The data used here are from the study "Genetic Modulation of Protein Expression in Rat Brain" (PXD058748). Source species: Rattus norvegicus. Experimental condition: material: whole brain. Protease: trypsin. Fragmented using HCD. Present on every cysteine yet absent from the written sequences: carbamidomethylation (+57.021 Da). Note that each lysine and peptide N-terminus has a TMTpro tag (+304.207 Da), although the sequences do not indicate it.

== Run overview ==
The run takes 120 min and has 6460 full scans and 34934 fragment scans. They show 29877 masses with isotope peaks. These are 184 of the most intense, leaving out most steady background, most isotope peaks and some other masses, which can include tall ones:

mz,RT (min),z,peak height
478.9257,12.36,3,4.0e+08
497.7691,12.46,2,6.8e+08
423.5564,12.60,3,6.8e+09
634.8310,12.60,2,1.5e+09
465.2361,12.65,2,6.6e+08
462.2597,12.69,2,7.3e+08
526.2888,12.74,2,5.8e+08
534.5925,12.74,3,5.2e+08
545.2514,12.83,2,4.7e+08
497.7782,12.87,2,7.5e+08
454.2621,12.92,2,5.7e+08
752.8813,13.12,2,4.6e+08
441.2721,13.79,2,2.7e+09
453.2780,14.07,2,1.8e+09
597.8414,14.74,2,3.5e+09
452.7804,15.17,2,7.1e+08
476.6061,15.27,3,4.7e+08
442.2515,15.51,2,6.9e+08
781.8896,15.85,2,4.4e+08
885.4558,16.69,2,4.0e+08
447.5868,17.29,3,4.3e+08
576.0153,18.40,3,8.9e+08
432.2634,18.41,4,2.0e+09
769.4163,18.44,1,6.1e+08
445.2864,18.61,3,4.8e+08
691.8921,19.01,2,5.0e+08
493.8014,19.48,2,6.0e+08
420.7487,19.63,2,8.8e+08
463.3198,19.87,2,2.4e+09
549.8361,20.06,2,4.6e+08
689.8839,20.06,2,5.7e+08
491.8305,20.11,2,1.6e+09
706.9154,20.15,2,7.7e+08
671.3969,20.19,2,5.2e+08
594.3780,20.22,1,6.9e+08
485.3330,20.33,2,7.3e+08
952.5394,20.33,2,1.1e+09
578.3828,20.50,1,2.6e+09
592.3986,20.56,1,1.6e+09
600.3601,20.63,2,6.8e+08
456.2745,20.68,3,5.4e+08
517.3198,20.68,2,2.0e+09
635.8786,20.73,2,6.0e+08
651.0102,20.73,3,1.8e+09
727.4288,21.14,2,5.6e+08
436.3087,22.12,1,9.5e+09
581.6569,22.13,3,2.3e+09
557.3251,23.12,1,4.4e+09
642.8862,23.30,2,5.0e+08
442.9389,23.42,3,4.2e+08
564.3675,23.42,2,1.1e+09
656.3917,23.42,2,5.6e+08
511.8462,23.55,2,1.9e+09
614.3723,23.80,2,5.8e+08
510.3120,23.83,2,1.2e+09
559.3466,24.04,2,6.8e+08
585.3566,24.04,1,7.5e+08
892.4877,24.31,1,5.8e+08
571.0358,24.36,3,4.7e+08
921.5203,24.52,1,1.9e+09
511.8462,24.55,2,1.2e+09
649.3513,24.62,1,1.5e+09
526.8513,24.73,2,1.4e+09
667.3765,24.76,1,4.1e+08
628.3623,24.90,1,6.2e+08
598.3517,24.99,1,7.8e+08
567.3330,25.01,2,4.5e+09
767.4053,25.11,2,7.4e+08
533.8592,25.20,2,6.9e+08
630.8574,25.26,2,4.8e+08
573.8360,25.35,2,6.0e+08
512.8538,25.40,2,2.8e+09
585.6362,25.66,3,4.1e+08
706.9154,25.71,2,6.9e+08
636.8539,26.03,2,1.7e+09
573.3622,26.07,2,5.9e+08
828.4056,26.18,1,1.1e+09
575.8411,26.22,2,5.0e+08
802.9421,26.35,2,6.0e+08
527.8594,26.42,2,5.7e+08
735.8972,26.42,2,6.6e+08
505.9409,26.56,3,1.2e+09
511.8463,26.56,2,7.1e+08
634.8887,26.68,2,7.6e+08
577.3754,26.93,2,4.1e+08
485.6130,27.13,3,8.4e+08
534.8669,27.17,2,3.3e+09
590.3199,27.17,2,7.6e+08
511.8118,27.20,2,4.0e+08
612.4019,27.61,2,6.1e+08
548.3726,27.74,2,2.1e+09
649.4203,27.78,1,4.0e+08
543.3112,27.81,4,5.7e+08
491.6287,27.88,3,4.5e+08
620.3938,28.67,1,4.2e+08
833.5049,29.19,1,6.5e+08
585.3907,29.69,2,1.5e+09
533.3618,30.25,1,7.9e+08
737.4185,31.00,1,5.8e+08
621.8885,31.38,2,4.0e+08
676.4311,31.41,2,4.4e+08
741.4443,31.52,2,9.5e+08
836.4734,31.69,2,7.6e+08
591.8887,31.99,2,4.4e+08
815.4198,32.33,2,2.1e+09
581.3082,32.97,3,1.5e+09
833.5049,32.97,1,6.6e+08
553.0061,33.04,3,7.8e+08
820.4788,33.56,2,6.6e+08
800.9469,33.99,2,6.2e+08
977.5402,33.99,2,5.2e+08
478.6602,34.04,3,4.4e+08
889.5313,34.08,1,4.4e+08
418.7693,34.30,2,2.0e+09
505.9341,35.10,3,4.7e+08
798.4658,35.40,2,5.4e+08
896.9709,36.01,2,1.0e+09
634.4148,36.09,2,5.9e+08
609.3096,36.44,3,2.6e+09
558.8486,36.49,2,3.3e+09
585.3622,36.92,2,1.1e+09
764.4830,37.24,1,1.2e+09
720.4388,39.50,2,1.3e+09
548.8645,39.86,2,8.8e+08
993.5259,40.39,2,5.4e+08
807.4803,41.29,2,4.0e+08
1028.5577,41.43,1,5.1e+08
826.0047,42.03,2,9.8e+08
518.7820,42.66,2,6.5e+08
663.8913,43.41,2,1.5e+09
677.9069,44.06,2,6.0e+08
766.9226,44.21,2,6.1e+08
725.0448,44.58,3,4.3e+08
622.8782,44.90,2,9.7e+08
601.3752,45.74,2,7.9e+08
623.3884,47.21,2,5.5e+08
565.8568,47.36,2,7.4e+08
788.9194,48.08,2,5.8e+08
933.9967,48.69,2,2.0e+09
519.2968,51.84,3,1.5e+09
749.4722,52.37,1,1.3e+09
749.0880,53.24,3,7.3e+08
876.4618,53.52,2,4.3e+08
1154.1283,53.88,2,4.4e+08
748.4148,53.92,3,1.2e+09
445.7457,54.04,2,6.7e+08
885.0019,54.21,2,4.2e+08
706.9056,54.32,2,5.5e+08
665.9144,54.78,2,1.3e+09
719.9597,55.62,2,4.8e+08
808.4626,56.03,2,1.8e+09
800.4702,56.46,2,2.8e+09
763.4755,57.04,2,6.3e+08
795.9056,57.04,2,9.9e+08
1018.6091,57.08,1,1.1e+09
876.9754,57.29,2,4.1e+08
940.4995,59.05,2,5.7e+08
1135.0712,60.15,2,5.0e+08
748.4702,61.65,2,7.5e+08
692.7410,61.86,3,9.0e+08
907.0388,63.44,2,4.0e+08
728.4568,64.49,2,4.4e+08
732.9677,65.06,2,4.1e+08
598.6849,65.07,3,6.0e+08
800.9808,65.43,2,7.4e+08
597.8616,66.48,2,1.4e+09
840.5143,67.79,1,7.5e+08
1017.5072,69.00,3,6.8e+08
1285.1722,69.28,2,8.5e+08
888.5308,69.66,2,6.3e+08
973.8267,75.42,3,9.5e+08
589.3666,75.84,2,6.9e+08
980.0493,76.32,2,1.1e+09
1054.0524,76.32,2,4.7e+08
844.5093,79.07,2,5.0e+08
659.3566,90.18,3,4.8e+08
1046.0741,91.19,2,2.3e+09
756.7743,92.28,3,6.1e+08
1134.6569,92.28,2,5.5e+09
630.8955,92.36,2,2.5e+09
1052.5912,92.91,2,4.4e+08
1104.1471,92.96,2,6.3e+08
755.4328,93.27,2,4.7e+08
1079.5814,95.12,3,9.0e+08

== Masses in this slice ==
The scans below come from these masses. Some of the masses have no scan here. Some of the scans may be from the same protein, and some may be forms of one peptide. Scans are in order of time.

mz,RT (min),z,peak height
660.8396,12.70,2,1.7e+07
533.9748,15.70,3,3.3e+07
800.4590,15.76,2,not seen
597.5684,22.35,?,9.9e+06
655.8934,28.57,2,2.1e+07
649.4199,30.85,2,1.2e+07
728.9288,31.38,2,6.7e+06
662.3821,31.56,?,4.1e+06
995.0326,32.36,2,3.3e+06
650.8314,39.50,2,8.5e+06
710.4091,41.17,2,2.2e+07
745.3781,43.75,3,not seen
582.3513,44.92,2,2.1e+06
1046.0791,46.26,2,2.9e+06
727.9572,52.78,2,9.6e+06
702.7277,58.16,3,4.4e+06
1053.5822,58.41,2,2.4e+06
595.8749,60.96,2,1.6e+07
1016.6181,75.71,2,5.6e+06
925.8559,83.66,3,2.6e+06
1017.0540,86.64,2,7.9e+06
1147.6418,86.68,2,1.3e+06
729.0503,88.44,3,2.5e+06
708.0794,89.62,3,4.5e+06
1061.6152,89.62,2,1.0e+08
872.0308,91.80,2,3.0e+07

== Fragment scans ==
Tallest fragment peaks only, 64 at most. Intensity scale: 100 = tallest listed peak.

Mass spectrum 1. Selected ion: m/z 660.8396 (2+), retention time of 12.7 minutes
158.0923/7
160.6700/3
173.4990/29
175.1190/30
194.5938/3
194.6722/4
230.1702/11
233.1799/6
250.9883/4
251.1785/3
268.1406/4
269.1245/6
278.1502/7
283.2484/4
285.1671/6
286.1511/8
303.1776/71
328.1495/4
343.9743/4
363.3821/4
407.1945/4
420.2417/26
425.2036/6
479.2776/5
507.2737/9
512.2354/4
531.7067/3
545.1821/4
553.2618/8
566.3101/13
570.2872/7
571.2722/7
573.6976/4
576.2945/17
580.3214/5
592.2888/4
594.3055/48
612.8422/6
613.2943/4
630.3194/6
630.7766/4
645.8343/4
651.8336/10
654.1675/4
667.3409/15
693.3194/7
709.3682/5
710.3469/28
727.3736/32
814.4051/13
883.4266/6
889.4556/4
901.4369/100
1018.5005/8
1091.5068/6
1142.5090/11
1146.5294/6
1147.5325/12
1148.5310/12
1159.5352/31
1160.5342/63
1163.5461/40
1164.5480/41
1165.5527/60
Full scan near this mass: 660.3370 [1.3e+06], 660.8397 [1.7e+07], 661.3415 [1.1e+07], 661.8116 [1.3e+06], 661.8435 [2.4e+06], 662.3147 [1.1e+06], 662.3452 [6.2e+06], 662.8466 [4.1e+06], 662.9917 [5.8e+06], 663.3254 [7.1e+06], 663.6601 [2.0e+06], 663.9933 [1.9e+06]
What each peak is:
- y1, 175.1190
- y2, 303.1776
- y5, 630.3194
- y6, 727.3736
- y7, 814.4051
- y8, 901.4369
- b1, 420.2417
- b2, 507.2737
- b3, 594.3055
- b6, 889.4556
- b7, 1018.5005
- y1-NH3, 158.0923
- y2-H2O, 285.1671
- y2-NH3, 286.1511
- y5-NH3, 613.2943
- y6-H2O, 709.3682
- y6-NH3, 710.3469
- y8-H2O, 883.4266
- b3-H2O, 576.2945
- a2, 479.2776
- a3, 566.3101
- parent-H2O(2+), 651.8336
- PTE internal, 328.1495
- PPTE internal, 425.2036
- PPTEQ internal, 553.2618
Candidates:
1. DSSPPTEQR [near certain]
Protein: ADP-sugar pyrophosphatase (Nudt5, Q6AY63)

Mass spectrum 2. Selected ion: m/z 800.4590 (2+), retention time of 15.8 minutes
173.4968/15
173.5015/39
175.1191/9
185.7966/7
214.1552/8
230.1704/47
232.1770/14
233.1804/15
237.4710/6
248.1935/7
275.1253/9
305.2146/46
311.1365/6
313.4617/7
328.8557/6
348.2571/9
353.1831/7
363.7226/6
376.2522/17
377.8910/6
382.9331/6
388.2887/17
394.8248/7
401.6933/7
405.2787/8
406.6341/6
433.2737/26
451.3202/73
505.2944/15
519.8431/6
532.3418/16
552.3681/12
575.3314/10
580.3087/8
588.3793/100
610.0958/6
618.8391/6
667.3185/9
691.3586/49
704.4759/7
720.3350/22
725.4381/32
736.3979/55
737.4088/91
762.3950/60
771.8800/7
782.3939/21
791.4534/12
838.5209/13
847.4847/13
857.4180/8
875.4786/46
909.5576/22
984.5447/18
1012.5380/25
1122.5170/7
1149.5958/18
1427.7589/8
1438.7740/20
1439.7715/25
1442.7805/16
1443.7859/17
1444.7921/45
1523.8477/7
What each peak is:
- y1, 451.3202
- y2, 588.3793
- y3, 725.4381
- y4, 838.5209
- y5, 909.5576
- b1, 376.2522
- b2, 505.2944
- b4, 691.3586
- b5, 762.3950
- b6, 875.4786
- b7, 1012.5380
- b8, 1149.5958
- a1, 348.2571
- a6, 847.4847
- a7, 984.5447
- parent-H2O(2+), 791.4534
- tag ion, 305.2146
Candidates:
1. AEADALHHK [near certain]
Protein: Reticulophagy regulator 2 (Retreg2, Q3MHU5)

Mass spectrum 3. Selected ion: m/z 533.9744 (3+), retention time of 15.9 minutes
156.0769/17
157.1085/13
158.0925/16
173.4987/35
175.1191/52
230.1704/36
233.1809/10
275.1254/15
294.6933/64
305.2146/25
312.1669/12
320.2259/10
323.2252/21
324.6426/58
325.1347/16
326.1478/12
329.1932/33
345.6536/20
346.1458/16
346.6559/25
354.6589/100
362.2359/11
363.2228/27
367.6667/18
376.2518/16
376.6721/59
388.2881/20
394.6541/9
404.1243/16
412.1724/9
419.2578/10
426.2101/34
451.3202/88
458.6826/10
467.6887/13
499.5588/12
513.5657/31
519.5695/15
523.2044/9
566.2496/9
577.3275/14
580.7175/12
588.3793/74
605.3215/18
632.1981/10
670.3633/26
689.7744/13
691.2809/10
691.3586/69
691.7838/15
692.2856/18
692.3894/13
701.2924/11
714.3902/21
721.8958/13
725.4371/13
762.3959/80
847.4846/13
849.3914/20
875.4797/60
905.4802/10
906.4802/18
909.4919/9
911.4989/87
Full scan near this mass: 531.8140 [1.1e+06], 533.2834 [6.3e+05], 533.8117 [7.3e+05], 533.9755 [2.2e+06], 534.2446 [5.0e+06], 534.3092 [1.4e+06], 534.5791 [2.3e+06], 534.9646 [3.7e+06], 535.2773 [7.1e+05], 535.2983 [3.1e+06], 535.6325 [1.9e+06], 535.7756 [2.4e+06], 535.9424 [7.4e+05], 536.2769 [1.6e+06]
Same neutral mass as scan 2, in a different charge state and at about the same time. Recurring here: scan 2's b1, b4, b5, b6, y1, y2 and y3.
What each peak is:
- y1, 451.3202
- y2, 588.3793
- y2(2+), 294.6933
- y3, 725.4371
- y3(2+), 363.2228
- b1, 376.2518
- b4, 691.3586
- b5, 762.3959
- b6, 875.4797
- a6, 847.4846
- tag ion, 305.2146
Candidates:
1. AEADALHHK [near certain]
Protein: Reticulophagy regulator 2 (Retreg2, Q3MHU5)

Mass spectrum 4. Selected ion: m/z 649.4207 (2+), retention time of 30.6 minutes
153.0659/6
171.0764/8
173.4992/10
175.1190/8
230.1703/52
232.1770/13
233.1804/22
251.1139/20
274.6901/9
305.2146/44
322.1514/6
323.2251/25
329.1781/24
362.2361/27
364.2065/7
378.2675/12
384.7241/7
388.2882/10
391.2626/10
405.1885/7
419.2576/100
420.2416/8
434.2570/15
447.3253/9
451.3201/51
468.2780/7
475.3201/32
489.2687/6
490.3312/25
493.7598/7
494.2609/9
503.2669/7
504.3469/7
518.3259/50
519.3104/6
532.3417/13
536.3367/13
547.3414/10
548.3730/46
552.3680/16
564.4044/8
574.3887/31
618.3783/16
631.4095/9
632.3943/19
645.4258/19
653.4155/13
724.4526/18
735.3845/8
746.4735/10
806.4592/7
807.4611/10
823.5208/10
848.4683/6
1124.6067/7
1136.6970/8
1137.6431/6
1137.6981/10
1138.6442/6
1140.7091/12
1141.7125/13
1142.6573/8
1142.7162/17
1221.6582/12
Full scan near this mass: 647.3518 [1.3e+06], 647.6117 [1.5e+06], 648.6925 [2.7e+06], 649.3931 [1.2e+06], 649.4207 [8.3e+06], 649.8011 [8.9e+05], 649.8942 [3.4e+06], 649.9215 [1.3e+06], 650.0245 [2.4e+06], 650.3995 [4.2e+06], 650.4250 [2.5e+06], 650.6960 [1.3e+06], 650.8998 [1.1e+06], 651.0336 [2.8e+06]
What each peak is:
- y1, 451.3201
- y2, 552.3680
- y3, 653.4155
- y4, 724.4526
- y5, 823.5208
- b1, 362.2361
- b2, 475.3201
- b3, 574.3887
- b4, 645.4258
- b5, 746.4735
- a2, 447.3253
- tag ion, 305.2146
Candidates:
1. GIVATTK [near certain]
Protein: Breast cancer anti-estrogen resistance protein 1 (Bcar1, Q63767)

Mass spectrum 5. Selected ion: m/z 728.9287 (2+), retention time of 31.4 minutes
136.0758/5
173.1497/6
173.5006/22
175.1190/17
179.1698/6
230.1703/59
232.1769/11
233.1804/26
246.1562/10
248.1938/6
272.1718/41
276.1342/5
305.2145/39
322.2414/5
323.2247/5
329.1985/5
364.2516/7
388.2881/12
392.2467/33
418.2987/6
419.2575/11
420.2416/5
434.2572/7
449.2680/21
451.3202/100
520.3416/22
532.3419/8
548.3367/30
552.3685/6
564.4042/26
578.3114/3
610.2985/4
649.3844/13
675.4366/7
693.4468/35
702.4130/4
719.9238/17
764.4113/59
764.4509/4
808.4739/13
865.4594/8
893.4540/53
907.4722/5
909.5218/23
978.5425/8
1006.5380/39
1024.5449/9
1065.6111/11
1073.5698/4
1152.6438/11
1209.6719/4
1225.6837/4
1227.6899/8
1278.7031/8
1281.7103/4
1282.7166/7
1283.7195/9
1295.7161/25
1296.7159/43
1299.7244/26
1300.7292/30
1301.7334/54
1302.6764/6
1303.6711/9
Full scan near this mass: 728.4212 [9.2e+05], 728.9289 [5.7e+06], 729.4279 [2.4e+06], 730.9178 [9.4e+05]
What each peak is:
- y1, 451.3202
- y2, 564.4042
- y3, 693.4468
- y4, 808.4739
- y5, 909.5218
- y7, 1065.6111
- b1, 392.2467
- b2, 449.2680
- b3, 548.3367
- b4, 649.3844
- b5, 764.4113
- b6, 893.4540
- b7, 1006.5380
- y3-H2O, 675.4366
- a1, 364.2516
- a3, 520.3416
- a6, 865.4594
- a7, 978.5425
- parent-H2O(2+), 719.9238
- tag ion, 305.2145
Candidates:
1. SGVTDEIK [very likely]
Protein: A-kinase anchor protein 6 (Akap6, Q9WVC7)

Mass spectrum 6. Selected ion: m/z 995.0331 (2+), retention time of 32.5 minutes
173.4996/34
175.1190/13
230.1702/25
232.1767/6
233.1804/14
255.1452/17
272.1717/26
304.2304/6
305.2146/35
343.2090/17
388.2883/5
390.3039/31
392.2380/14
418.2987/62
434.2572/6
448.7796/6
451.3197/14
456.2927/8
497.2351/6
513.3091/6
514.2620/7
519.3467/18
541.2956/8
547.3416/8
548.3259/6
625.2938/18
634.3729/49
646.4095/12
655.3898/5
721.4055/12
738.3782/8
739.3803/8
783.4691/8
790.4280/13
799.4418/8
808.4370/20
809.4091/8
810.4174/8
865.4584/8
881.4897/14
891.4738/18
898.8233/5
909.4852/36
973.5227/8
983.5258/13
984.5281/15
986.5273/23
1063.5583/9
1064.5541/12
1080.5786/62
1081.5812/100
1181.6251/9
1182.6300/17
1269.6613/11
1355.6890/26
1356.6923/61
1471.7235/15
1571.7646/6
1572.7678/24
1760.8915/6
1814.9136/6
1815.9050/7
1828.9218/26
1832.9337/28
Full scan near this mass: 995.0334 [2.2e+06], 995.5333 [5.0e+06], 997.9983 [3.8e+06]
What each peak is:
- y1, 175.1190
- y2, 272.1717
- y3, 343.2090
- y4, 456.2927
- y6, 655.3898
- y8, 799.4418
- y10, 983.5258
- y11, 1080.5786
- y12, 1181.6251
- y14, 1355.6890
- y16, 1571.7646
- b1, 418.2987
- b2, 519.3467
- b3, 634.3729
- b4, 721.4055
- b5, 808.4370
- b6, 909.4852
- y2-NH3, 255.1452
- y11-NH3, 1063.5583
- b5-H2O, 790.4280
- b6-H2O, 891.4738
- a1, 390.3039
- a6, 881.4897
- parent-NH3(2+), 986.5273
- PPSGSA internal, 497.2351
- tag ion, 305.2146
- y10 isotope, 984.5281
- y11-NH3 isotope, 1064.5541
Candidates:
1. LTDSSTPPSGSAQIAPR [near certain]
Protein: Myotubularin (Mtm1, Q6AXQ4)

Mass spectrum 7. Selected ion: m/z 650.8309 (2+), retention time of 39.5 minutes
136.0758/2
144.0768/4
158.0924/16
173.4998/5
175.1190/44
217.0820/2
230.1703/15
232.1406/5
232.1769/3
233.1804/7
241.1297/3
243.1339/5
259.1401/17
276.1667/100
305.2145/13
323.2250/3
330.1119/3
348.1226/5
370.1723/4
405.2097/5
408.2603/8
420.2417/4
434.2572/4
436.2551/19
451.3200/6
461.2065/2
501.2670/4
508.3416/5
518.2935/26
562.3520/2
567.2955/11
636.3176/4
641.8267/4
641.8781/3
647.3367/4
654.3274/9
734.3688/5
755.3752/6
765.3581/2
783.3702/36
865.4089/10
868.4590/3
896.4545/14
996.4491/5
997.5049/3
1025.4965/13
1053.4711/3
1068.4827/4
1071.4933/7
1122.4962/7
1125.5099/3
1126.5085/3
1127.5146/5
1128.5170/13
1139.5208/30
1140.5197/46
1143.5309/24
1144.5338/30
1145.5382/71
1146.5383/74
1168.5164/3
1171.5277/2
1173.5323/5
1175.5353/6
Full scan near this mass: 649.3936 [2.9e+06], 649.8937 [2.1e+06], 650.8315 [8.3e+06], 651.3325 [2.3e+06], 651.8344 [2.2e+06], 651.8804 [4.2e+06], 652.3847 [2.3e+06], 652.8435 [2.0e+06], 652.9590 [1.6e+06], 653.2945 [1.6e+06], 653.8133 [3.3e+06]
What each peak is:
- y1, 175.1190
- y2, 276.1667
- y3, 405.2097
- y4, 518.2935
- y5, 647.3367
- y6, 734.3688
- y7, 865.4089
- b1, 436.2551
- b2, 567.2955
- b3, 654.3274
- b4, 783.3702
- b5, 896.4545
- b6, 1025.4965
- y1-NH3, 158.0924
- y2-NH3, 259.1401
- y4-NH3, 501.2670
- b3-H2O, 636.3176
- b4-H2O, 765.3581
- a1, 408.2603
- a4, 755.3752
- a5, 868.4590
- a6, 997.5049
- parent-H2O(2+), 641.8267
- SE internal, 217.0820
- EL internal, 243.1339
- MSE-H2O internal, 330.1119
- MSE internal, 348.1226
- MSEL internal, 461.2065
- tag ion, 305.2145
Candidates:
1. MMSELETR [near certain]
Protein: Adenylate kinase 4, mitochondrial (Ak4, Q9WUS0)

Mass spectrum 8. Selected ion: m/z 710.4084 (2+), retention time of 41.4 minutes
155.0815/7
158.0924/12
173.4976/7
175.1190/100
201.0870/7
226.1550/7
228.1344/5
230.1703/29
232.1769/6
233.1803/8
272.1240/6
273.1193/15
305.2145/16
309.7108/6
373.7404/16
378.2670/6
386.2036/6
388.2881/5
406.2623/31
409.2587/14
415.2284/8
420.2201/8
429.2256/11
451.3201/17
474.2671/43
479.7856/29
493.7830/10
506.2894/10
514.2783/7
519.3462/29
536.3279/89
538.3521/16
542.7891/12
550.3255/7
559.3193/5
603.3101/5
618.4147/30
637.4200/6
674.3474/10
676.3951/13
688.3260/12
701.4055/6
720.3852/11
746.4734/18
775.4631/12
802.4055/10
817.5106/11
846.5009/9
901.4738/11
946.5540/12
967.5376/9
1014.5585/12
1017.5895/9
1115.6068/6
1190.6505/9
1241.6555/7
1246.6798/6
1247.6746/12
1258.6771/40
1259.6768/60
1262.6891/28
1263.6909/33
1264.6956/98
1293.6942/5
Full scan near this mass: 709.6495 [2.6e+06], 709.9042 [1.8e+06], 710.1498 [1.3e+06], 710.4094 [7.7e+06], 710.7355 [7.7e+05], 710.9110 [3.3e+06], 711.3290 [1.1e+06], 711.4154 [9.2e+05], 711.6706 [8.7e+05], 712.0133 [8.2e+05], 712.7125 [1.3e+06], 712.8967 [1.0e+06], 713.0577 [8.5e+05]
What each peak is:
- y1, 175.1190
- y4, 474.2671
- y5, 603.3101
- y6, 674.3474
- y7, 802.4055
- y8, 901.4738
- y9, 1014.5585
- b1, 406.2623
- b2, 519.3462
- b3, 618.4147
- b4, 746.4734
- b5, 817.5106
- b6, 946.5540
- b7, 1017.5895
- y1-NH3, 158.0924
- y2-NH3, 273.1193
- y3-NH3, 386.2036
- a1, 378.2670
- parent-H2O(2+), 701.4055
- AEA internal, 272.1240
- tag ion, 305.2145
Candidates:
1. TLVQAEALDR [near certain]
Protein: Adenylate kinase 4, mitochondrial (Ak4, Q9WUS0)

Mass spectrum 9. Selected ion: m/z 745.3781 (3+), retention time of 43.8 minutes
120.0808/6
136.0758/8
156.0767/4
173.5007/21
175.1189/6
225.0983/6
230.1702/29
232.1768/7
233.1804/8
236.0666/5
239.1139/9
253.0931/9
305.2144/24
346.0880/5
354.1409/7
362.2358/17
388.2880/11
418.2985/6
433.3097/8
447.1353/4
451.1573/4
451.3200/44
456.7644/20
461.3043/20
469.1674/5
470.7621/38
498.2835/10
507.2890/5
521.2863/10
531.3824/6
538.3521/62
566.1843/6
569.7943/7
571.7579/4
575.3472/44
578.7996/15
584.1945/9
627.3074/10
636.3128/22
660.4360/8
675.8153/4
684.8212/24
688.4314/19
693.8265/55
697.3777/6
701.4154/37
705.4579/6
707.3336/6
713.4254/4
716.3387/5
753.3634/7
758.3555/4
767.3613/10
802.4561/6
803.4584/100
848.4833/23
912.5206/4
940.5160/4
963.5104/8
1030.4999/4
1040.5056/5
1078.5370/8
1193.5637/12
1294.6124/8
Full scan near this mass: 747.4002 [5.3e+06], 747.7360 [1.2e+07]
What each peak is:
- y1, 451.3200
- y2, 538.3521
- y3, 701.4154
- y4, 848.4833
- y5, 963.5104
- y6, 1078.5370
- y7, 1193.5637
- y8, 1294.6124
- y9(2+), 716.3387
- b1, 362.2358
- b2, 461.3043
- b3, 575.3472
- b4, 688.4314
- b5, 803.4584
- b6, 940.5160
- b6(2+), 470.7621
- b7(2+), 521.2863
- b8(2+), 578.7996
- b9(2+), 636.3128
- b10(2+), 693.8265
- b11(2+), 767.3613
- y9-H2O(2+), 707.3336
- b8-H2O(2+), 569.7943
- b9-H2O(2+), 627.3074
- b10-H2O(2+), 684.8212
- b11-H2O(2+), 758.3555
- a2, 433.3097
- a4, 660.4360
- a6, 912.5206
- DH-CO internal, 225.0983
- HT internal, 239.1139
- DH internal, 253.0931
- DDD internal, 346.0880
- DHT internal, 354.1409
- TDDD internal, 447.1353
- DHTD internal, 469.1674
- imm. F, 120.0808
- imm. Y, 136.0758
- tag ion, 305.2144
Candidates:
1. GVNLDHTDDDFYSK [near certain]
Protein: G protein-coupled receptor kinase 5 (Grk5, Q62833)

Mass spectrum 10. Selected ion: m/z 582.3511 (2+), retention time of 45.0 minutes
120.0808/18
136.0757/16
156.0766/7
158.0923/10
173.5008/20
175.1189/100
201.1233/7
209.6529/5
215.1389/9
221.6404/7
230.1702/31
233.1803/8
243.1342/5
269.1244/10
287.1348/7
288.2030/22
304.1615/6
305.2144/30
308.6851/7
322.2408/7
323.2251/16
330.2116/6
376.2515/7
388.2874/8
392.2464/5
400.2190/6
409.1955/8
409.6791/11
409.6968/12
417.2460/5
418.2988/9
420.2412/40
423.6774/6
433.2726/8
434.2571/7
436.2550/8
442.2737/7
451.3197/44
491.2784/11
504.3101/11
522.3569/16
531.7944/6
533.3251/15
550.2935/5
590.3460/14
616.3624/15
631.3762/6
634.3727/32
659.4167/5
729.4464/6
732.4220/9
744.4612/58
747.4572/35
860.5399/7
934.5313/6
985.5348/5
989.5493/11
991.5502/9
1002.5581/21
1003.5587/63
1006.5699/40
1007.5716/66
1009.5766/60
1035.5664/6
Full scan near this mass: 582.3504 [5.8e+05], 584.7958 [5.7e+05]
What each peak is:
- y1, 175.1189
- y2, 288.2030
- y3, 417.2460
- y5, 631.3762
- b1, 434.2571
- b2, 533.3251
- b3, 634.3727
- b4, 747.4572
- y1-NH3, 158.0923
- y3-NH3, 400.2190
- b3-H2O, 616.3624
- b4-H2O, 729.4464
- tag ion, 305.2144
Candidates:
1. EVTLELR [likely]
Protein: receptor protein-tyrosine kinase (Axl, A0ABK0M838), if the peptide is right

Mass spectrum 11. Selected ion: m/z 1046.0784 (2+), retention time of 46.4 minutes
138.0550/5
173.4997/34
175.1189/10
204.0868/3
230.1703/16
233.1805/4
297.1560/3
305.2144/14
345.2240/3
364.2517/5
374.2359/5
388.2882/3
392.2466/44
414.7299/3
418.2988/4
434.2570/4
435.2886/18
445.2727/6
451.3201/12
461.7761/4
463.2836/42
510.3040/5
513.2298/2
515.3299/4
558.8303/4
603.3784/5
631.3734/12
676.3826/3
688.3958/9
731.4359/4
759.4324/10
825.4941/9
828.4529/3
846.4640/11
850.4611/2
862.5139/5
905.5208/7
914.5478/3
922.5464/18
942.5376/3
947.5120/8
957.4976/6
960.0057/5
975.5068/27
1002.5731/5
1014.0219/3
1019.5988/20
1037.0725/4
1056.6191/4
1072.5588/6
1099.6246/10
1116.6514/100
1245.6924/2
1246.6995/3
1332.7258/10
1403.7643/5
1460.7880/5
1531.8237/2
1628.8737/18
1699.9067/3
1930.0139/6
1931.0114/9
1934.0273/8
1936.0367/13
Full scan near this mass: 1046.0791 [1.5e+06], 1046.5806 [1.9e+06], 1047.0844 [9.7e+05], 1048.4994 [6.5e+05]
What each peak is:
- y1, 175.1189
- y3, 345.2240
- y5, 515.3299
- y9, 825.4941
- y10, 922.5464
- y10(2+), 461.7761
- y11, 1019.5988
- y11(2+), 510.3040
- y12, 1116.6514
- y12(2+), 558.8303
- y13, 1245.6924
- y14, 1332.7258
- y15, 1403.7643
- y16, 1460.7880
- y17, 1531.8237
- y18, 1628.8737
- y19, 1699.9067
- y19(2+), 850.4611
- b1, 392.2466
- b2, 463.2836
- b4, 631.3734
- b5, 688.3958
- b6, 759.4324
- b7, 846.4640
- b8, 975.5068
- b9, 1072.5588
- y10-NH3, 905.5208
- y11-NH3, 1002.5731
- y12-NH3, 1099.6246
- b2-H2O, 445.2727
- b7-H2O, 828.4529
- b8-H2O, 957.4976
- a1, 364.2517
- a2, 435.2886
- a4, 603.3784
- a6, 731.4359
- a8, 947.5120
- parent-H2O(2+), 1037.0725
- APAG internal, 297.1560
- PAGASE internal, 513.2298
- tag ion, 305.2144
- y13 isotope, 1246.6995
Candidates:
1. SAPAGASEPPPPGGVGLGIR [near certain]
Protein: K Homology domain-containing protein (Ankhd1, A0ABK0LAD1)

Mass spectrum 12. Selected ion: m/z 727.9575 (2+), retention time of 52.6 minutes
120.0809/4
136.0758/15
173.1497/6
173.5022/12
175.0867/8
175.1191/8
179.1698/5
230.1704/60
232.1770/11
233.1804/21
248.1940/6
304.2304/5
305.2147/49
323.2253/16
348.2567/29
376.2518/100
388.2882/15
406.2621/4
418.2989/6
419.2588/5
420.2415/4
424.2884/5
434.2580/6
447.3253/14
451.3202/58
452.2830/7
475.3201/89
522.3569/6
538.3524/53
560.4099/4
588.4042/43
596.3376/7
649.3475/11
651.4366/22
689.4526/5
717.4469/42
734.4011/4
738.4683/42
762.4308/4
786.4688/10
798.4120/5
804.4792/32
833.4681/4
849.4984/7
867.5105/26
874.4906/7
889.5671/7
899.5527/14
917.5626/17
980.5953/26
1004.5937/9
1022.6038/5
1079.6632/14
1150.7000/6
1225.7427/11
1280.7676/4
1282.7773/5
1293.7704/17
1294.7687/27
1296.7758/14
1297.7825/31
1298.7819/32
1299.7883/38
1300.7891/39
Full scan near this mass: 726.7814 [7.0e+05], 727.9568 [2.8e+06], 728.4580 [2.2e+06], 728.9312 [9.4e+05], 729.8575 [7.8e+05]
What each peak is:
- y1, 451.3202
- y2, 538.3524
- y3, 651.4366
- y4, 738.4683
- y5, 867.5105
- y5(2+), 434.2580
- y6, 980.5953
- y7, 1079.6632
- b1, 376.2518
- b2, 475.3201
- b3, 588.4042
- b4, 717.4469
- b5, 804.4792
- b6, 917.5626
- b7, 1004.5937
- y5-H2O, 849.4984
- b5-H2O, 786.4688
- b6-H2O, 899.5527
- a1, 348.2567
- a2, 447.3253
- a3, 560.4099
- a4, 689.4526
- a6, 889.5671
- tag ion, 305.2147
Candidates:
1. AVIESLSK [near certain]
Protein: MAGUK p55 subfamily member 3 (Mpp3, O88954)

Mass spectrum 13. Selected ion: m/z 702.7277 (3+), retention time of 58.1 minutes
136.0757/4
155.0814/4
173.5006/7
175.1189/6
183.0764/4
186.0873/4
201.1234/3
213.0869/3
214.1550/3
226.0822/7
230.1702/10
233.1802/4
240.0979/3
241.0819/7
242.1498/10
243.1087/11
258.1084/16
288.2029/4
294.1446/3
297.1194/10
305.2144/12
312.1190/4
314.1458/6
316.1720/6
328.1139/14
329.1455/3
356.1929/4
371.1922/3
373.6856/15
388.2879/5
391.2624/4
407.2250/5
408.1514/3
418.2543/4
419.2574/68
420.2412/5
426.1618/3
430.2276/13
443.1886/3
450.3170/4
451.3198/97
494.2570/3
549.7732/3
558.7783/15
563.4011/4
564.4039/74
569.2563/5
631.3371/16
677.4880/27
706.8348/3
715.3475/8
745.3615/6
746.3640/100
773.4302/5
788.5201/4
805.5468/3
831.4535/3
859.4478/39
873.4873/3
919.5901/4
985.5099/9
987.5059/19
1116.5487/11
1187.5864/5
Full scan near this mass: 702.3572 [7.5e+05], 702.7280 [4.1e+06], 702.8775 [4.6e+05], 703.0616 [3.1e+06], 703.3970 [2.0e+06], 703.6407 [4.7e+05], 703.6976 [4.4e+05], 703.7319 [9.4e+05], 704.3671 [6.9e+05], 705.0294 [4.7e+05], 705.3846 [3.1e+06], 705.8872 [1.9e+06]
What each peak is:
- y1, 451.3198
- y2, 564.4039
- y3, 677.4880
- y4, 805.5468
- y5, 919.5901
- b1, 419.2574
- b3, 631.3371
- b4, 746.3640
- b5, 859.4478
- b6, 987.5059
- b7, 1116.5487
- b8, 1187.5864
- y4-NH3, 788.5201
- a1, 391.2624
- a5, 831.4535
- AN internal, 186.0873
- PD internal, 213.0869
- LQ-CO internal, 214.1550
- QE-H2O internal, 240.0979
- LQ internal, 242.1498
- NQ internal, 243.1087
- QE internal, 258.1084
- ANQ internal, 314.1458
- PDD internal, 328.1139
- QEA internal, 329.1455
- NQL internal, 356.1929
- LQE internal, 371.1922
- QEAN internal, 443.1886
- PDDLQ internal, 569.2563
- tag ion, 305.2144
Candidates:
1. NPDDLQEANQLIK [near certain]
Protein: ADP-ribosylation factor-binding protein GGA3 (Gga3, A0A0G2JV04)

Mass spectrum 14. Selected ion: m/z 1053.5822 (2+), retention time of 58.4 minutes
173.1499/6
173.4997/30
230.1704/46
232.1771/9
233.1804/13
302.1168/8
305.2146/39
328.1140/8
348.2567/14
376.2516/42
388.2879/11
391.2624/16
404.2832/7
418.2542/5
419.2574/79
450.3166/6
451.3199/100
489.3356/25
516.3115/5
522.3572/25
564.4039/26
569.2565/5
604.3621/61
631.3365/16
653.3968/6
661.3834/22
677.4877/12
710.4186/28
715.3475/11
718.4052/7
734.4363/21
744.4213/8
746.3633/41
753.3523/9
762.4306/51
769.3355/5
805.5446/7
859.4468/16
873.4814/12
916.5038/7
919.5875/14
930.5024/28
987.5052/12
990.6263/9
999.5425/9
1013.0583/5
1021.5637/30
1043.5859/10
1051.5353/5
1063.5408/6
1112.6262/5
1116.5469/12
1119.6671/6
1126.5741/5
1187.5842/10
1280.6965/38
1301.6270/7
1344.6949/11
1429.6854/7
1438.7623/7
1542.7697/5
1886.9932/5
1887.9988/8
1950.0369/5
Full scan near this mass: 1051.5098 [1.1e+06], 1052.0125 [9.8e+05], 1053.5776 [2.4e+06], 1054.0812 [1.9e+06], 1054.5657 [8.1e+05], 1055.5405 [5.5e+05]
The same neutral mass as scan 13, at another charge and at about the same time. Shared peaks include scan 13's b6, b7, b8, y1, y2, y3, y4 and y5.
What each peak is:
- y1, 451.3199
- y2, 564.4039
- y3, 677.4877
- y4, 805.5446
- y5, 919.5875
- y6, 990.6263
- y7, 1119.6671
- b1, 419.2574
- b2, 516.3115
- b3, 631.3365
- b4, 746.3633
- b5, 859.4468
- b6, 987.5052
- b7, 1116.5469
- b8, 1187.5842
- b9, 1301.6270
- b10, 1429.6854
- b11, 1542.7697
- a1, 391.2624
- PDD internal, 328.1140
- PDDLQ internal, 569.2565
- tag ion, 305.2146
Candidates:
1. NPDDLQEANQLIK [very likely]
Protein: ADP-ribosylation factor-binding protein GGA3 (Gga3, A0A0G2JV04)

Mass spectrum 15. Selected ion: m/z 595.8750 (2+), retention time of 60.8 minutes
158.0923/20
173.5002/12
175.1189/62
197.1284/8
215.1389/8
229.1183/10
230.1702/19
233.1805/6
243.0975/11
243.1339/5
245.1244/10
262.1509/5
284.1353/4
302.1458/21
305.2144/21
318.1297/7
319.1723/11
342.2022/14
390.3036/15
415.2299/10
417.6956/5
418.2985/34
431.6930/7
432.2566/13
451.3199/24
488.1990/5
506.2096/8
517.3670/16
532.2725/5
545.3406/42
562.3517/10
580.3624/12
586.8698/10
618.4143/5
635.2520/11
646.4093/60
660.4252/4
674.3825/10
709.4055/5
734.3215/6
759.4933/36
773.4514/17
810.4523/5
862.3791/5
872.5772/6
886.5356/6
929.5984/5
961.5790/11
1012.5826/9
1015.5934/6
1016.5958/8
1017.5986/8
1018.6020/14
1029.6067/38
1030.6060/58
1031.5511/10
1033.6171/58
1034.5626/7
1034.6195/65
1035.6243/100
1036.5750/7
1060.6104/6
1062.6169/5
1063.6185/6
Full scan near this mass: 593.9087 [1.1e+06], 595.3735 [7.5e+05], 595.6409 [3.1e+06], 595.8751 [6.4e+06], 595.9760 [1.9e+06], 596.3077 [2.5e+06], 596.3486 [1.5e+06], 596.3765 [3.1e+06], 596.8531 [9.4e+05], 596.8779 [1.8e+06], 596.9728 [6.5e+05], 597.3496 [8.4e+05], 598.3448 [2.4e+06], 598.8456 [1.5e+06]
What each peak is:
- y1, 175.1189
- y2, 262.1509
- y3, 319.1723
- y4, 432.2566
- y5, 545.3406
- y6, 674.3825
- y7, 773.4514
- b1, 418.2985
- b2, 517.3670
- b3, 646.4093
- b4, 759.4933
- b5, 872.5772
- b6, 929.5984
- y1-NH3, 158.0923
- y2-NH3, 245.1244
- y3-NH3, 302.1458
- y4-NH3, 415.2299
- a1, 390.3036
- a3, 618.4143
- parent-H2O(2+), 586.8698
- VEI internal, 342.2022
- tag ion, 305.2144
Candidates:
1. LVEIIGSR [near certain]
Protein: Ethylmalonyl-CoA decarboxylase (Echdc1, Q6AYG5)

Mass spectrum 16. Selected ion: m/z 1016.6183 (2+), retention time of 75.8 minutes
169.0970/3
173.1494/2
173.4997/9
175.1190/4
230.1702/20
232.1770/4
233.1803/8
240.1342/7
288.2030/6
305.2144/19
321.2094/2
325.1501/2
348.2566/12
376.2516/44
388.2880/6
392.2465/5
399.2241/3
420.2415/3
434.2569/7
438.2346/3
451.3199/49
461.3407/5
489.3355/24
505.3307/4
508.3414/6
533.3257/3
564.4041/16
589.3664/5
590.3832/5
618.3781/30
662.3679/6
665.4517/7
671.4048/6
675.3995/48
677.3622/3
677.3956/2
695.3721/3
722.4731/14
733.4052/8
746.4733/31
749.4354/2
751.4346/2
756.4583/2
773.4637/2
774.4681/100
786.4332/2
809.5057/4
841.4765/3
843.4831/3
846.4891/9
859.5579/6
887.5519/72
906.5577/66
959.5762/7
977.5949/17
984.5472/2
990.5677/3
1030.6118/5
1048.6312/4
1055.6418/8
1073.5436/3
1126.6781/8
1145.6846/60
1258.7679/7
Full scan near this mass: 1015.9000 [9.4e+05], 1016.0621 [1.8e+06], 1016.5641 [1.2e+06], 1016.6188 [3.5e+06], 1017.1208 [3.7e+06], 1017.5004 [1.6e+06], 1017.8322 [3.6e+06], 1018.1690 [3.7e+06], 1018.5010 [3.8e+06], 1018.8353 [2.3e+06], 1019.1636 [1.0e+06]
What each peak is:
- y1, 451.3199
- y2, 564.4041
- y3, 665.4517
- y4, 722.4731
- y5, 809.5057
- y6, 906.5577
- y7, 977.5949
- y8, 1048.6312
- y9, 1145.6846
- y10, 1258.7679
- b1, 376.2516
- b2, 489.3355
- b3, 618.3781
- b4, 675.3995
- b5, 774.4681
- b6, 887.5519
- b8, 1055.6418
- b9, 1126.6781
- y7-H2O, 959.5762
- y8-H2O, 1030.6118
- b5-H2O, 756.4583
- a1, 348.2566
- a2, 461.3407
- a3, 590.3832
- a5, 746.4733
- a6, 859.5579
- PA internal, 169.0970
- PAA internal, 240.1342
- LEGV internal, 399.2241
- tag ion, 305.2144
Candidates:
1. ALEGVIPAAPSGTLK [near certain]
Protein: LON peptidase N-terminal domain and ring finger 2 (Lonrf2, D3ZX48)

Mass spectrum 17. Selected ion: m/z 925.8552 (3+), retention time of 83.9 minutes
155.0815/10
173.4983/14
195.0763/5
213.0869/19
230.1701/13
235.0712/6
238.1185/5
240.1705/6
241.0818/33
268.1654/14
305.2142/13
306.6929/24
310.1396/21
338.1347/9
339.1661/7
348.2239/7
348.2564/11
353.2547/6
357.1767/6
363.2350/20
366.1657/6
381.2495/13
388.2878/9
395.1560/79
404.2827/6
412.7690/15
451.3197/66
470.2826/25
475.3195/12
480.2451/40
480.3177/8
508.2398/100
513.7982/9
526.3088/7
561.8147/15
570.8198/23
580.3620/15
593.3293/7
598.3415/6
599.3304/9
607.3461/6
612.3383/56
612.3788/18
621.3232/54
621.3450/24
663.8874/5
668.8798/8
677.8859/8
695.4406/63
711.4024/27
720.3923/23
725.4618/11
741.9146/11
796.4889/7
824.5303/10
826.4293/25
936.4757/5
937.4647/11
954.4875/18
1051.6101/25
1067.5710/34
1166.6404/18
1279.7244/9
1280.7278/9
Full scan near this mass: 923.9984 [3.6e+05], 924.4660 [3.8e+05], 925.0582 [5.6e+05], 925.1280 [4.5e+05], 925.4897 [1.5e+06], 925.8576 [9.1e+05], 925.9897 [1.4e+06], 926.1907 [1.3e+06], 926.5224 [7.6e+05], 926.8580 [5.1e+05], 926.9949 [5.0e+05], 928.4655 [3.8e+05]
What each peak is:
- y1, 451.3197
- y3, 695.4406
- y3(2+), 348.2239
- y4, 796.4889
- y7, 1051.6101
- y7(2+), 526.3088
- y11(2+), 711.4024
- b1, 404.2827
- b2, 475.3195
- b3, 612.3788
- b3(2+), 306.6929
- b4, 725.4618
- b4(2+), 363.2350
- b5, 824.5303
- b5(2+), 412.7690
- b6(2+), 470.2826
- b7(2+), 513.7982
- b8(2+), 570.8198
- b9(2+), 621.3450
- b10(2+), 677.8859
- b12(2+), 741.9146
- b8-H2O(2+), 561.8147
- b9-H2O(2+), 612.3383
- b10-H2O(2+), 668.8798
- PG internal, 155.0815
- PGTT internal, 357.1767
- tag ion, 305.2142
Candidates:
1. VAHLVDSNTLAGLEPGTTPFK [near certain]
Protein: Transmembrane protein 132E (Tmem132e, A0A096MJF9)

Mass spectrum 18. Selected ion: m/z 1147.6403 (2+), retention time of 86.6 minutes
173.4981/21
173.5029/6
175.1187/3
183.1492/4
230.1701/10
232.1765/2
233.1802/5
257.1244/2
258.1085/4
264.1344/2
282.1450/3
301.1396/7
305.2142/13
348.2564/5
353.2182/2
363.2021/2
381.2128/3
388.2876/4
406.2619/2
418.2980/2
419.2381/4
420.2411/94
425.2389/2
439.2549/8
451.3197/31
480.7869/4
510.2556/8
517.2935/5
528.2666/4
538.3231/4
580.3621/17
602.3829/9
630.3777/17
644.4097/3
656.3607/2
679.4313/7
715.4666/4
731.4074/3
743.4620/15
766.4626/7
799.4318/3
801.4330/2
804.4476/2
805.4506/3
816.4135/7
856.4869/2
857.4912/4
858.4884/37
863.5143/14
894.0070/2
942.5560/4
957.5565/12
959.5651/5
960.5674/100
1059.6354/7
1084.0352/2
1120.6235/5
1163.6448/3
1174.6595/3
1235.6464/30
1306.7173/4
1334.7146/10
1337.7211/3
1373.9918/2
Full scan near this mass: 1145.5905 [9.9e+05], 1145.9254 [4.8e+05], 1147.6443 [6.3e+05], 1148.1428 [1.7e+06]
What each peak is:
- y1, 451.3197
- y2, 580.3621
- y3, 679.4313
- y4, 766.4626
- y5, 863.5143
- y6, 960.5674
- y7, 1059.6354
- y8, 1174.6595
- y9, 1337.7211
- b1, 420.2411
- b2, 517.2935
- b3, 630.3777
- b4, 743.4620
- b5, 858.4884
- b6, 957.5565
- b7, 1120.6235
- b8, 1235.6464
- b9, 1334.7146
- y6-H2O, 942.5560
- a3, 602.3829
- a4, 715.4666
- a9, 1306.7173
- PPS-H2O internal, 264.1344
- PPS internal, 282.1450
- VPPS internal, 381.2128
- PLLD internal, 439.2549
- PPSVE internal, 510.2556
- PLLDV internal, 538.3231
- tag ion, 305.2142
Candidates:
1. DPLLDVYDVPPSVEK [near certain]
Protein: Breast cancer anti-estrogen resistance protein 1 (Bcar1, Q63767)

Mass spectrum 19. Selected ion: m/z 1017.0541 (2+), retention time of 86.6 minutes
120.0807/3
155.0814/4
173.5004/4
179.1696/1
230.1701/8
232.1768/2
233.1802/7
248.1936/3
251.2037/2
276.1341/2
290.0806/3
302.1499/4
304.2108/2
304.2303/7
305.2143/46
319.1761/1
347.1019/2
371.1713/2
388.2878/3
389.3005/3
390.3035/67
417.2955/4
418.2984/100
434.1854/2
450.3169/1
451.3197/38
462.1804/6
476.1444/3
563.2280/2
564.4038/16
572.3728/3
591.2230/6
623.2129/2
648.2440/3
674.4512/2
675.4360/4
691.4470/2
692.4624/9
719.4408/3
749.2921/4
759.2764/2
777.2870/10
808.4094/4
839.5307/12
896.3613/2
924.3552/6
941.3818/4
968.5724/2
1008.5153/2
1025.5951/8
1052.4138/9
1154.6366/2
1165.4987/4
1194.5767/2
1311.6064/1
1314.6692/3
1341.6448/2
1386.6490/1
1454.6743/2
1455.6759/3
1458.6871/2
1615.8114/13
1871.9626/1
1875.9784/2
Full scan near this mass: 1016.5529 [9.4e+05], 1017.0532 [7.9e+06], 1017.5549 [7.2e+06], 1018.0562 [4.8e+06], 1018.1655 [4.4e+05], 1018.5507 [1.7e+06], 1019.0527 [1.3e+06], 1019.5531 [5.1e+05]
What each peak is:
- y1, 451.3197
- y2, 564.4038
- y3, 692.4624
- y4, 839.5307
- y5, 968.5724
- y6, 1025.5951
- y7, 1154.6366
- y8, 1314.6692
- y11, 1615.8114
- y11(2+), 808.4094
- b1, 418.2984
- b3, 572.3728
- b4, 719.4408
- b6, 1008.5153
- b8, 1194.5767
- b9, 1341.6448
- y3-H2O, 674.4512
- y3-NH3, 675.4360
- a1, 390.3035
- a4, 691.4470
- PG internal, 155.0814
- FQ internal, 276.1341
- CE internal, 290.0806
- PGF internal, 302.1499
- CEG internal, 347.1019
- PGFC internal, 462.1804
- CEGE internal, 476.1444
- PGFCE internal, 591.2230
- PGFCEG internal, 648.2440
- imm. F, 120.0807
- tag ion, 305.2143
Candidates:
1. IPGFCEGEFQIK [near certain]
Protein: Serine incorporator 3 (Serinc3, Q5U2V2)

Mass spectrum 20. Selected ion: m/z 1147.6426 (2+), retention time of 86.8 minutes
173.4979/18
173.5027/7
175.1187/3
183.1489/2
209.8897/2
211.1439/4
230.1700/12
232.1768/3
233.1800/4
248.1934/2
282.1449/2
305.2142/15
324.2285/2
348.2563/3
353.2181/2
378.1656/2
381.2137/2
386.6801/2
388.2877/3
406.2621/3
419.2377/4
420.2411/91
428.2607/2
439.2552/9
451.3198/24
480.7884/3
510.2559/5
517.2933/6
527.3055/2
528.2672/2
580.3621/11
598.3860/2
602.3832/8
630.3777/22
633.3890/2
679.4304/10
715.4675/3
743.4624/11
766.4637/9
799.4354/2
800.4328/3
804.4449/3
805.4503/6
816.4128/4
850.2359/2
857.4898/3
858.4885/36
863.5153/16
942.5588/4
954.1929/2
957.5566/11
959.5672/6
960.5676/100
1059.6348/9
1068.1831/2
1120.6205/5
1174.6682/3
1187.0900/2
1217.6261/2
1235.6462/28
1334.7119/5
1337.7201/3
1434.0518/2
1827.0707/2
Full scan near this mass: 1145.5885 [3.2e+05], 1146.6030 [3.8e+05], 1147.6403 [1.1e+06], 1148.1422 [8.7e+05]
The same precursor as scan 18 and at about the same time. Recurring here: scan 18's y2, y3, y4, y5, y6, y7, y8 and y9.
What each peak is:
- y1, 451.3198
- y2, 580.3621
- y3, 679.4304
- y4, 766.4637
- y5, 863.5153
- y6, 960.5676
- y7, 1059.6348
- y8, 1174.6682
- y9, 1337.7201
- b1, 420.2411
- b2, 517.2933
- b3, 630.3777
- b4, 743.4624
- b5, 858.4885
- b6, 957.5566
- b7, 1120.6205
- b8, 1235.6462
- b9, 1334.7119
- y6-H2O, 942.5588
- b8-H2O, 1217.6261
- a3, 602.3832
- a4, 715.4675
- PL-CO internal, 183.1489
- PL internal, 211.1439
- PPS internal, 282.1449
- PLL internal, 324.2285
- DVY internal, 378.1656
- VPPS internal, 381.2137
- PLLD internal, 439.2552
- PPSVE internal, 510.2559
- tag ion, 305.2142
Candidates:
1. DPLLDVYDVPPSVEK [near certain]
Protein: Breast cancer anti-estrogen resistance protein 1 (Bcar1, Q63767)

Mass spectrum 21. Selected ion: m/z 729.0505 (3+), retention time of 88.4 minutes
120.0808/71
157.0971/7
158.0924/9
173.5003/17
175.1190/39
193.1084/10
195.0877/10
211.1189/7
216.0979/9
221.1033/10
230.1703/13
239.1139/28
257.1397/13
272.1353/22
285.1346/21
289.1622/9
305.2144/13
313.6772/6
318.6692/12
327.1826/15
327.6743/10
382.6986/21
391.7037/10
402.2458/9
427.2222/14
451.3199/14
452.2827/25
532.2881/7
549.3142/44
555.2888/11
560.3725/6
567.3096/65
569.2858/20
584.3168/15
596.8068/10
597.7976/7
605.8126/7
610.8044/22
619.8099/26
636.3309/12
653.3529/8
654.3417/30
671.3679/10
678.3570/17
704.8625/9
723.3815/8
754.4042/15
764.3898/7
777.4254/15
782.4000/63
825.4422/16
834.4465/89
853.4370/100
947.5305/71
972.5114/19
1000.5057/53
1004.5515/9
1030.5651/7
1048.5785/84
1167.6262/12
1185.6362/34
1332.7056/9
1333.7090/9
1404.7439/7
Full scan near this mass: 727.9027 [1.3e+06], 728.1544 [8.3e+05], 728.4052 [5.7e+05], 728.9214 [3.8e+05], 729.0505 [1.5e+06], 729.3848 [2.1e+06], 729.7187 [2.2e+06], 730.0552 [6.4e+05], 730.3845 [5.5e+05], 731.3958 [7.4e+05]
What each peak is:
- y1, 175.1190
- y2, 289.1622
- y3, 402.2458
- y4, 549.3142
- y5, 678.3570
- y6, 777.4254
- y7, 834.4465
- y8, 947.5305
- y9, 1048.5785
- y10, 1185.6362
- y11, 1332.7056
- b1, 452.2827
- b2, 567.3096
- b3, 654.3417
- b4, 782.4000
- b5, 853.4370
- b6, 1000.5057
- b7(2+), 569.2858
- b8(2+), 619.8099
- b10(2+), 704.8625
- y1-NH3, 158.0924
- y2-NH3, 272.1353
- y4-NH3, 532.2881
- y9-H2O, 1030.5651
- y10-H2O, 1167.6262
- y10-H2O(2+), 584.3168
- b3-H2O, 636.3309
- b4-H2O, 764.3898
- b8-H2O(2+), 610.8044
- a4, 754.4042
- a5, 825.4422
- a6, 972.5114
- parent-NH3(3+), 723.3815
- GV internal, 157.0971
- HT-CO internal, 211.1189
- SQ internal, 216.0979
- HT-H2O internal, 221.1033
- HT internal, 239.1139
- FH-CO internal, 257.1397
- FH internal, 285.1346
- imm. F, 120.0808
- tag ion, 305.2144
- y11 isotope, 1333.7090
Candidates:
1. FDSQAFHTIGVEFLNR [near certain]
Protein: small monomeric GTPase (Rab9b, D3ZP15)

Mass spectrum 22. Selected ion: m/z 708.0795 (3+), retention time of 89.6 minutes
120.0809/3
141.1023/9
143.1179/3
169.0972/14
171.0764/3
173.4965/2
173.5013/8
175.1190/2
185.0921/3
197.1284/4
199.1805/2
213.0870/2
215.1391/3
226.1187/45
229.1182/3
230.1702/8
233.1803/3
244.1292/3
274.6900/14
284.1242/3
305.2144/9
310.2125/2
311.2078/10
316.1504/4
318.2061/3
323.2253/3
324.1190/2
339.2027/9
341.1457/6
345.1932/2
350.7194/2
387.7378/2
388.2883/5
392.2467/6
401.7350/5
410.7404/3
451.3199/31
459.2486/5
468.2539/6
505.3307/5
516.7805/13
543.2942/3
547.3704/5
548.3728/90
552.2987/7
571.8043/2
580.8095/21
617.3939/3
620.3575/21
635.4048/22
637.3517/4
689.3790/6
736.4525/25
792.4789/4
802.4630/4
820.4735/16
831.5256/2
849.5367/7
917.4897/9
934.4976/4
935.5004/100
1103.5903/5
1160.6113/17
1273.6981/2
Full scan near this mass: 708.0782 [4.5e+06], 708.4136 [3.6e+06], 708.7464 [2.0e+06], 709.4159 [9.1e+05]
What each peak is:
- y1, 451.3199
- y2, 548.3728
- y2(2+), 274.6900
- y3, 635.4048
- y3(2+), 318.2061
- y4, 736.4525
- y5, 849.5367
- b1, 392.2467
- b2, 505.3307
- b3, 620.3575
- b5, 820.4735
- b6, 935.5004
- b8, 1103.5903
- b9, 1160.6113
- b10, 1273.6981
- y3-H2O, 617.3939
- y5-H2O, 831.5256
- b4-H2O, 689.3790
- b5-H2O, 802.4630
- b6-H2O, 917.4897
- a5, 792.4789
- PA-CO internal, 141.1023
- PA internal, 169.0972
- SP internal, 185.0921
- LT-H2O internal, 197.1284
- DP internal, 213.0870
- LT internal, 215.1391
- PAG internal, 226.1187
- LD internal, 229.1182
- DPA internal, 284.1242
- LDS internal, 316.1504
- PAGL internal, 339.2027
- DPAG internal, 341.1457
- tag ion, 305.2144
Candidates:
1. SLDSLDPAGLLTSPK [near certain]
Protein: Disks large-associated protein 1 (Dlgap1, P97836)

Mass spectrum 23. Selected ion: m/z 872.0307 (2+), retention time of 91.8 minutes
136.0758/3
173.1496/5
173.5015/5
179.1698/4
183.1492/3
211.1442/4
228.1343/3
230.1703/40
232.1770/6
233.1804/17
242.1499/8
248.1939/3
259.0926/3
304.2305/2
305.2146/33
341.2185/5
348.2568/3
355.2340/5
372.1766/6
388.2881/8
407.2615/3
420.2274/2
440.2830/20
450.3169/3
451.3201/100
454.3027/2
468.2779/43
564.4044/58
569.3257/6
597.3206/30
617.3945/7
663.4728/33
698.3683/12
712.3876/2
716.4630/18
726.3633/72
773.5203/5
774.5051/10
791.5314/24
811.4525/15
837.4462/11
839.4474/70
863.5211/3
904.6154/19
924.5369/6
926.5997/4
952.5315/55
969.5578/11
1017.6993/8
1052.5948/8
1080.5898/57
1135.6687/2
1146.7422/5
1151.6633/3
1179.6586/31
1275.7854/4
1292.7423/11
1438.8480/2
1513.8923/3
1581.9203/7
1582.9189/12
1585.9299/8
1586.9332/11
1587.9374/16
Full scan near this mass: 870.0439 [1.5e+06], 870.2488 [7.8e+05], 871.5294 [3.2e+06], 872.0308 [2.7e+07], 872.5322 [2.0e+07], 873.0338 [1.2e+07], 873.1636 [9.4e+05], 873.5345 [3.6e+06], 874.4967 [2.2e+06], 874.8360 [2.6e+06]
What each peak is:
- y1, 451.3201
- y2, 564.4044
- y3, 663.4728
- y4, 791.5314
- y5, 904.6154
- y6, 1017.6993
- y7, 1146.7422
- y8, 1275.7854
- b1, 468.2779
- b2, 597.3206
- b3, 726.3633
- b4, 839.4474
- b5, 952.5315
- b6, 1080.5898
- b7, 1179.6586
- b8, 1292.7423
- y4-H2O, 773.5203
- y4-NH3, 774.5051
- a1, 440.2830
- a2, 569.3257
- a3, 698.3683
- a4, 811.4525
- a5, 924.5369
- a6, 1052.5948
- a7, 1151.6633
- parent-NH3(2+), 863.5211
- QV internal, 228.1343
- LQ internal, 242.1499
- EE internal, 259.0926
- LQV internal, 341.2185
- LLQ internal, 355.2340
- EEL internal, 372.1766
- LLQV internal, 454.3027
- imm. Y, 136.0758
- tag ion, 305.2146
Candidates:
1. YEELLQVIK [near certain]
Protein: NADPH-dependent 3-demethoxyubiquinone 3-hydroxylase, mitochondrial (Coq7, Q63619)

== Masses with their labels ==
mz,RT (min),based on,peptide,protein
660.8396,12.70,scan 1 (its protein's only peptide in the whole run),DSSPPTEQR,Nudt5 (rests on one peptide)
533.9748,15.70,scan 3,AEADALHHK,Retreg2
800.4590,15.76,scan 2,AEADALHHK,Retreg2
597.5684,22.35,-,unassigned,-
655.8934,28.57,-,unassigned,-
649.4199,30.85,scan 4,GIVATTK,Bcar1
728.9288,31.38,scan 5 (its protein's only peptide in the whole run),SGVTDEIK,Akap6 (rests on one peptide)
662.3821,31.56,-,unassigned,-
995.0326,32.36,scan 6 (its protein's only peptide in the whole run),LTDSSTPPSGSAQIAPR,Mtm1 (rests on one peptide)
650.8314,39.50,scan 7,MMSELETR,Ak4
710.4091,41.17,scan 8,TLVQAEALDR,Ak4
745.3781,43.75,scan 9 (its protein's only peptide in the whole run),GVNLDHTDDDFYSK,Grk5 (rests on one peptide)
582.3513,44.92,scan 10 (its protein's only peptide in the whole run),EVTLELR (uncertain),"Axl, if the peptide is right (rests on one peptide)"
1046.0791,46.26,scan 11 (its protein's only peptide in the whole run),SAPAGASEPPPPGGVGLGIR,Ankhd1 (rests on one peptide)
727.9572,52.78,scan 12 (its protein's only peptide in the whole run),AVIESLSK,Mpp3 (rests on one peptide)
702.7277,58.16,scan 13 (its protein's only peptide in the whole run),NPDDLQEANQLIK,Gga3 (rests on one peptide)
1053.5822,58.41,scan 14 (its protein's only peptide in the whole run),NPDDLQEANQLIK,Gga3 (rests on one peptide)
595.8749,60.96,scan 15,LVEIIGSR,Echdc1
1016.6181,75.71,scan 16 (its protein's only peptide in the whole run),ALEGVIPAAPSGTLK,Lonrf2 (rests on one peptide)
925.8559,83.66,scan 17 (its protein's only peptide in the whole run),VAHLVDSNTLAGLEPGTTPFK,Tmem132e (rests on one peptide)
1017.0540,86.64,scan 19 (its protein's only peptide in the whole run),IPGFCEGEFQIK,Serinc3 (rests on one peptide)
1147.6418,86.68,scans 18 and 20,DPLLDVYDVPPSVEK,Bcar1
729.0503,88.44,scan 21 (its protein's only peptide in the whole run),FDSQAFHTIGVEFLNR,Rab9b (rests on one peptide)
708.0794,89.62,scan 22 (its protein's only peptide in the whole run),SLDSLDPAGLLTSPK,Dlgap1 (rests on one peptide)
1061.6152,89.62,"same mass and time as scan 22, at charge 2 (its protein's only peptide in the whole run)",SLDSLDPAGLLTSPK,Dlgap1 (rests on one peptide)
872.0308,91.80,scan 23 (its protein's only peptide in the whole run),YEELLQVIK,Coq7 (rests on one peptide)

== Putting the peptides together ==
- Scans 4, 18 and 20: 2 peptides of Breast cancer anti-estrogen resistance protein 1 (Bcar1, Q63767). These scans cover residues 379-393 and 923-929 of its 968 residues.
- Scans 7 and 8: 2 peptides of Adenylate kinase 4, mitochondrial (Ak4, Q9WUS0). These scans cover residues 73-80 and 93-102 of its 223 residues.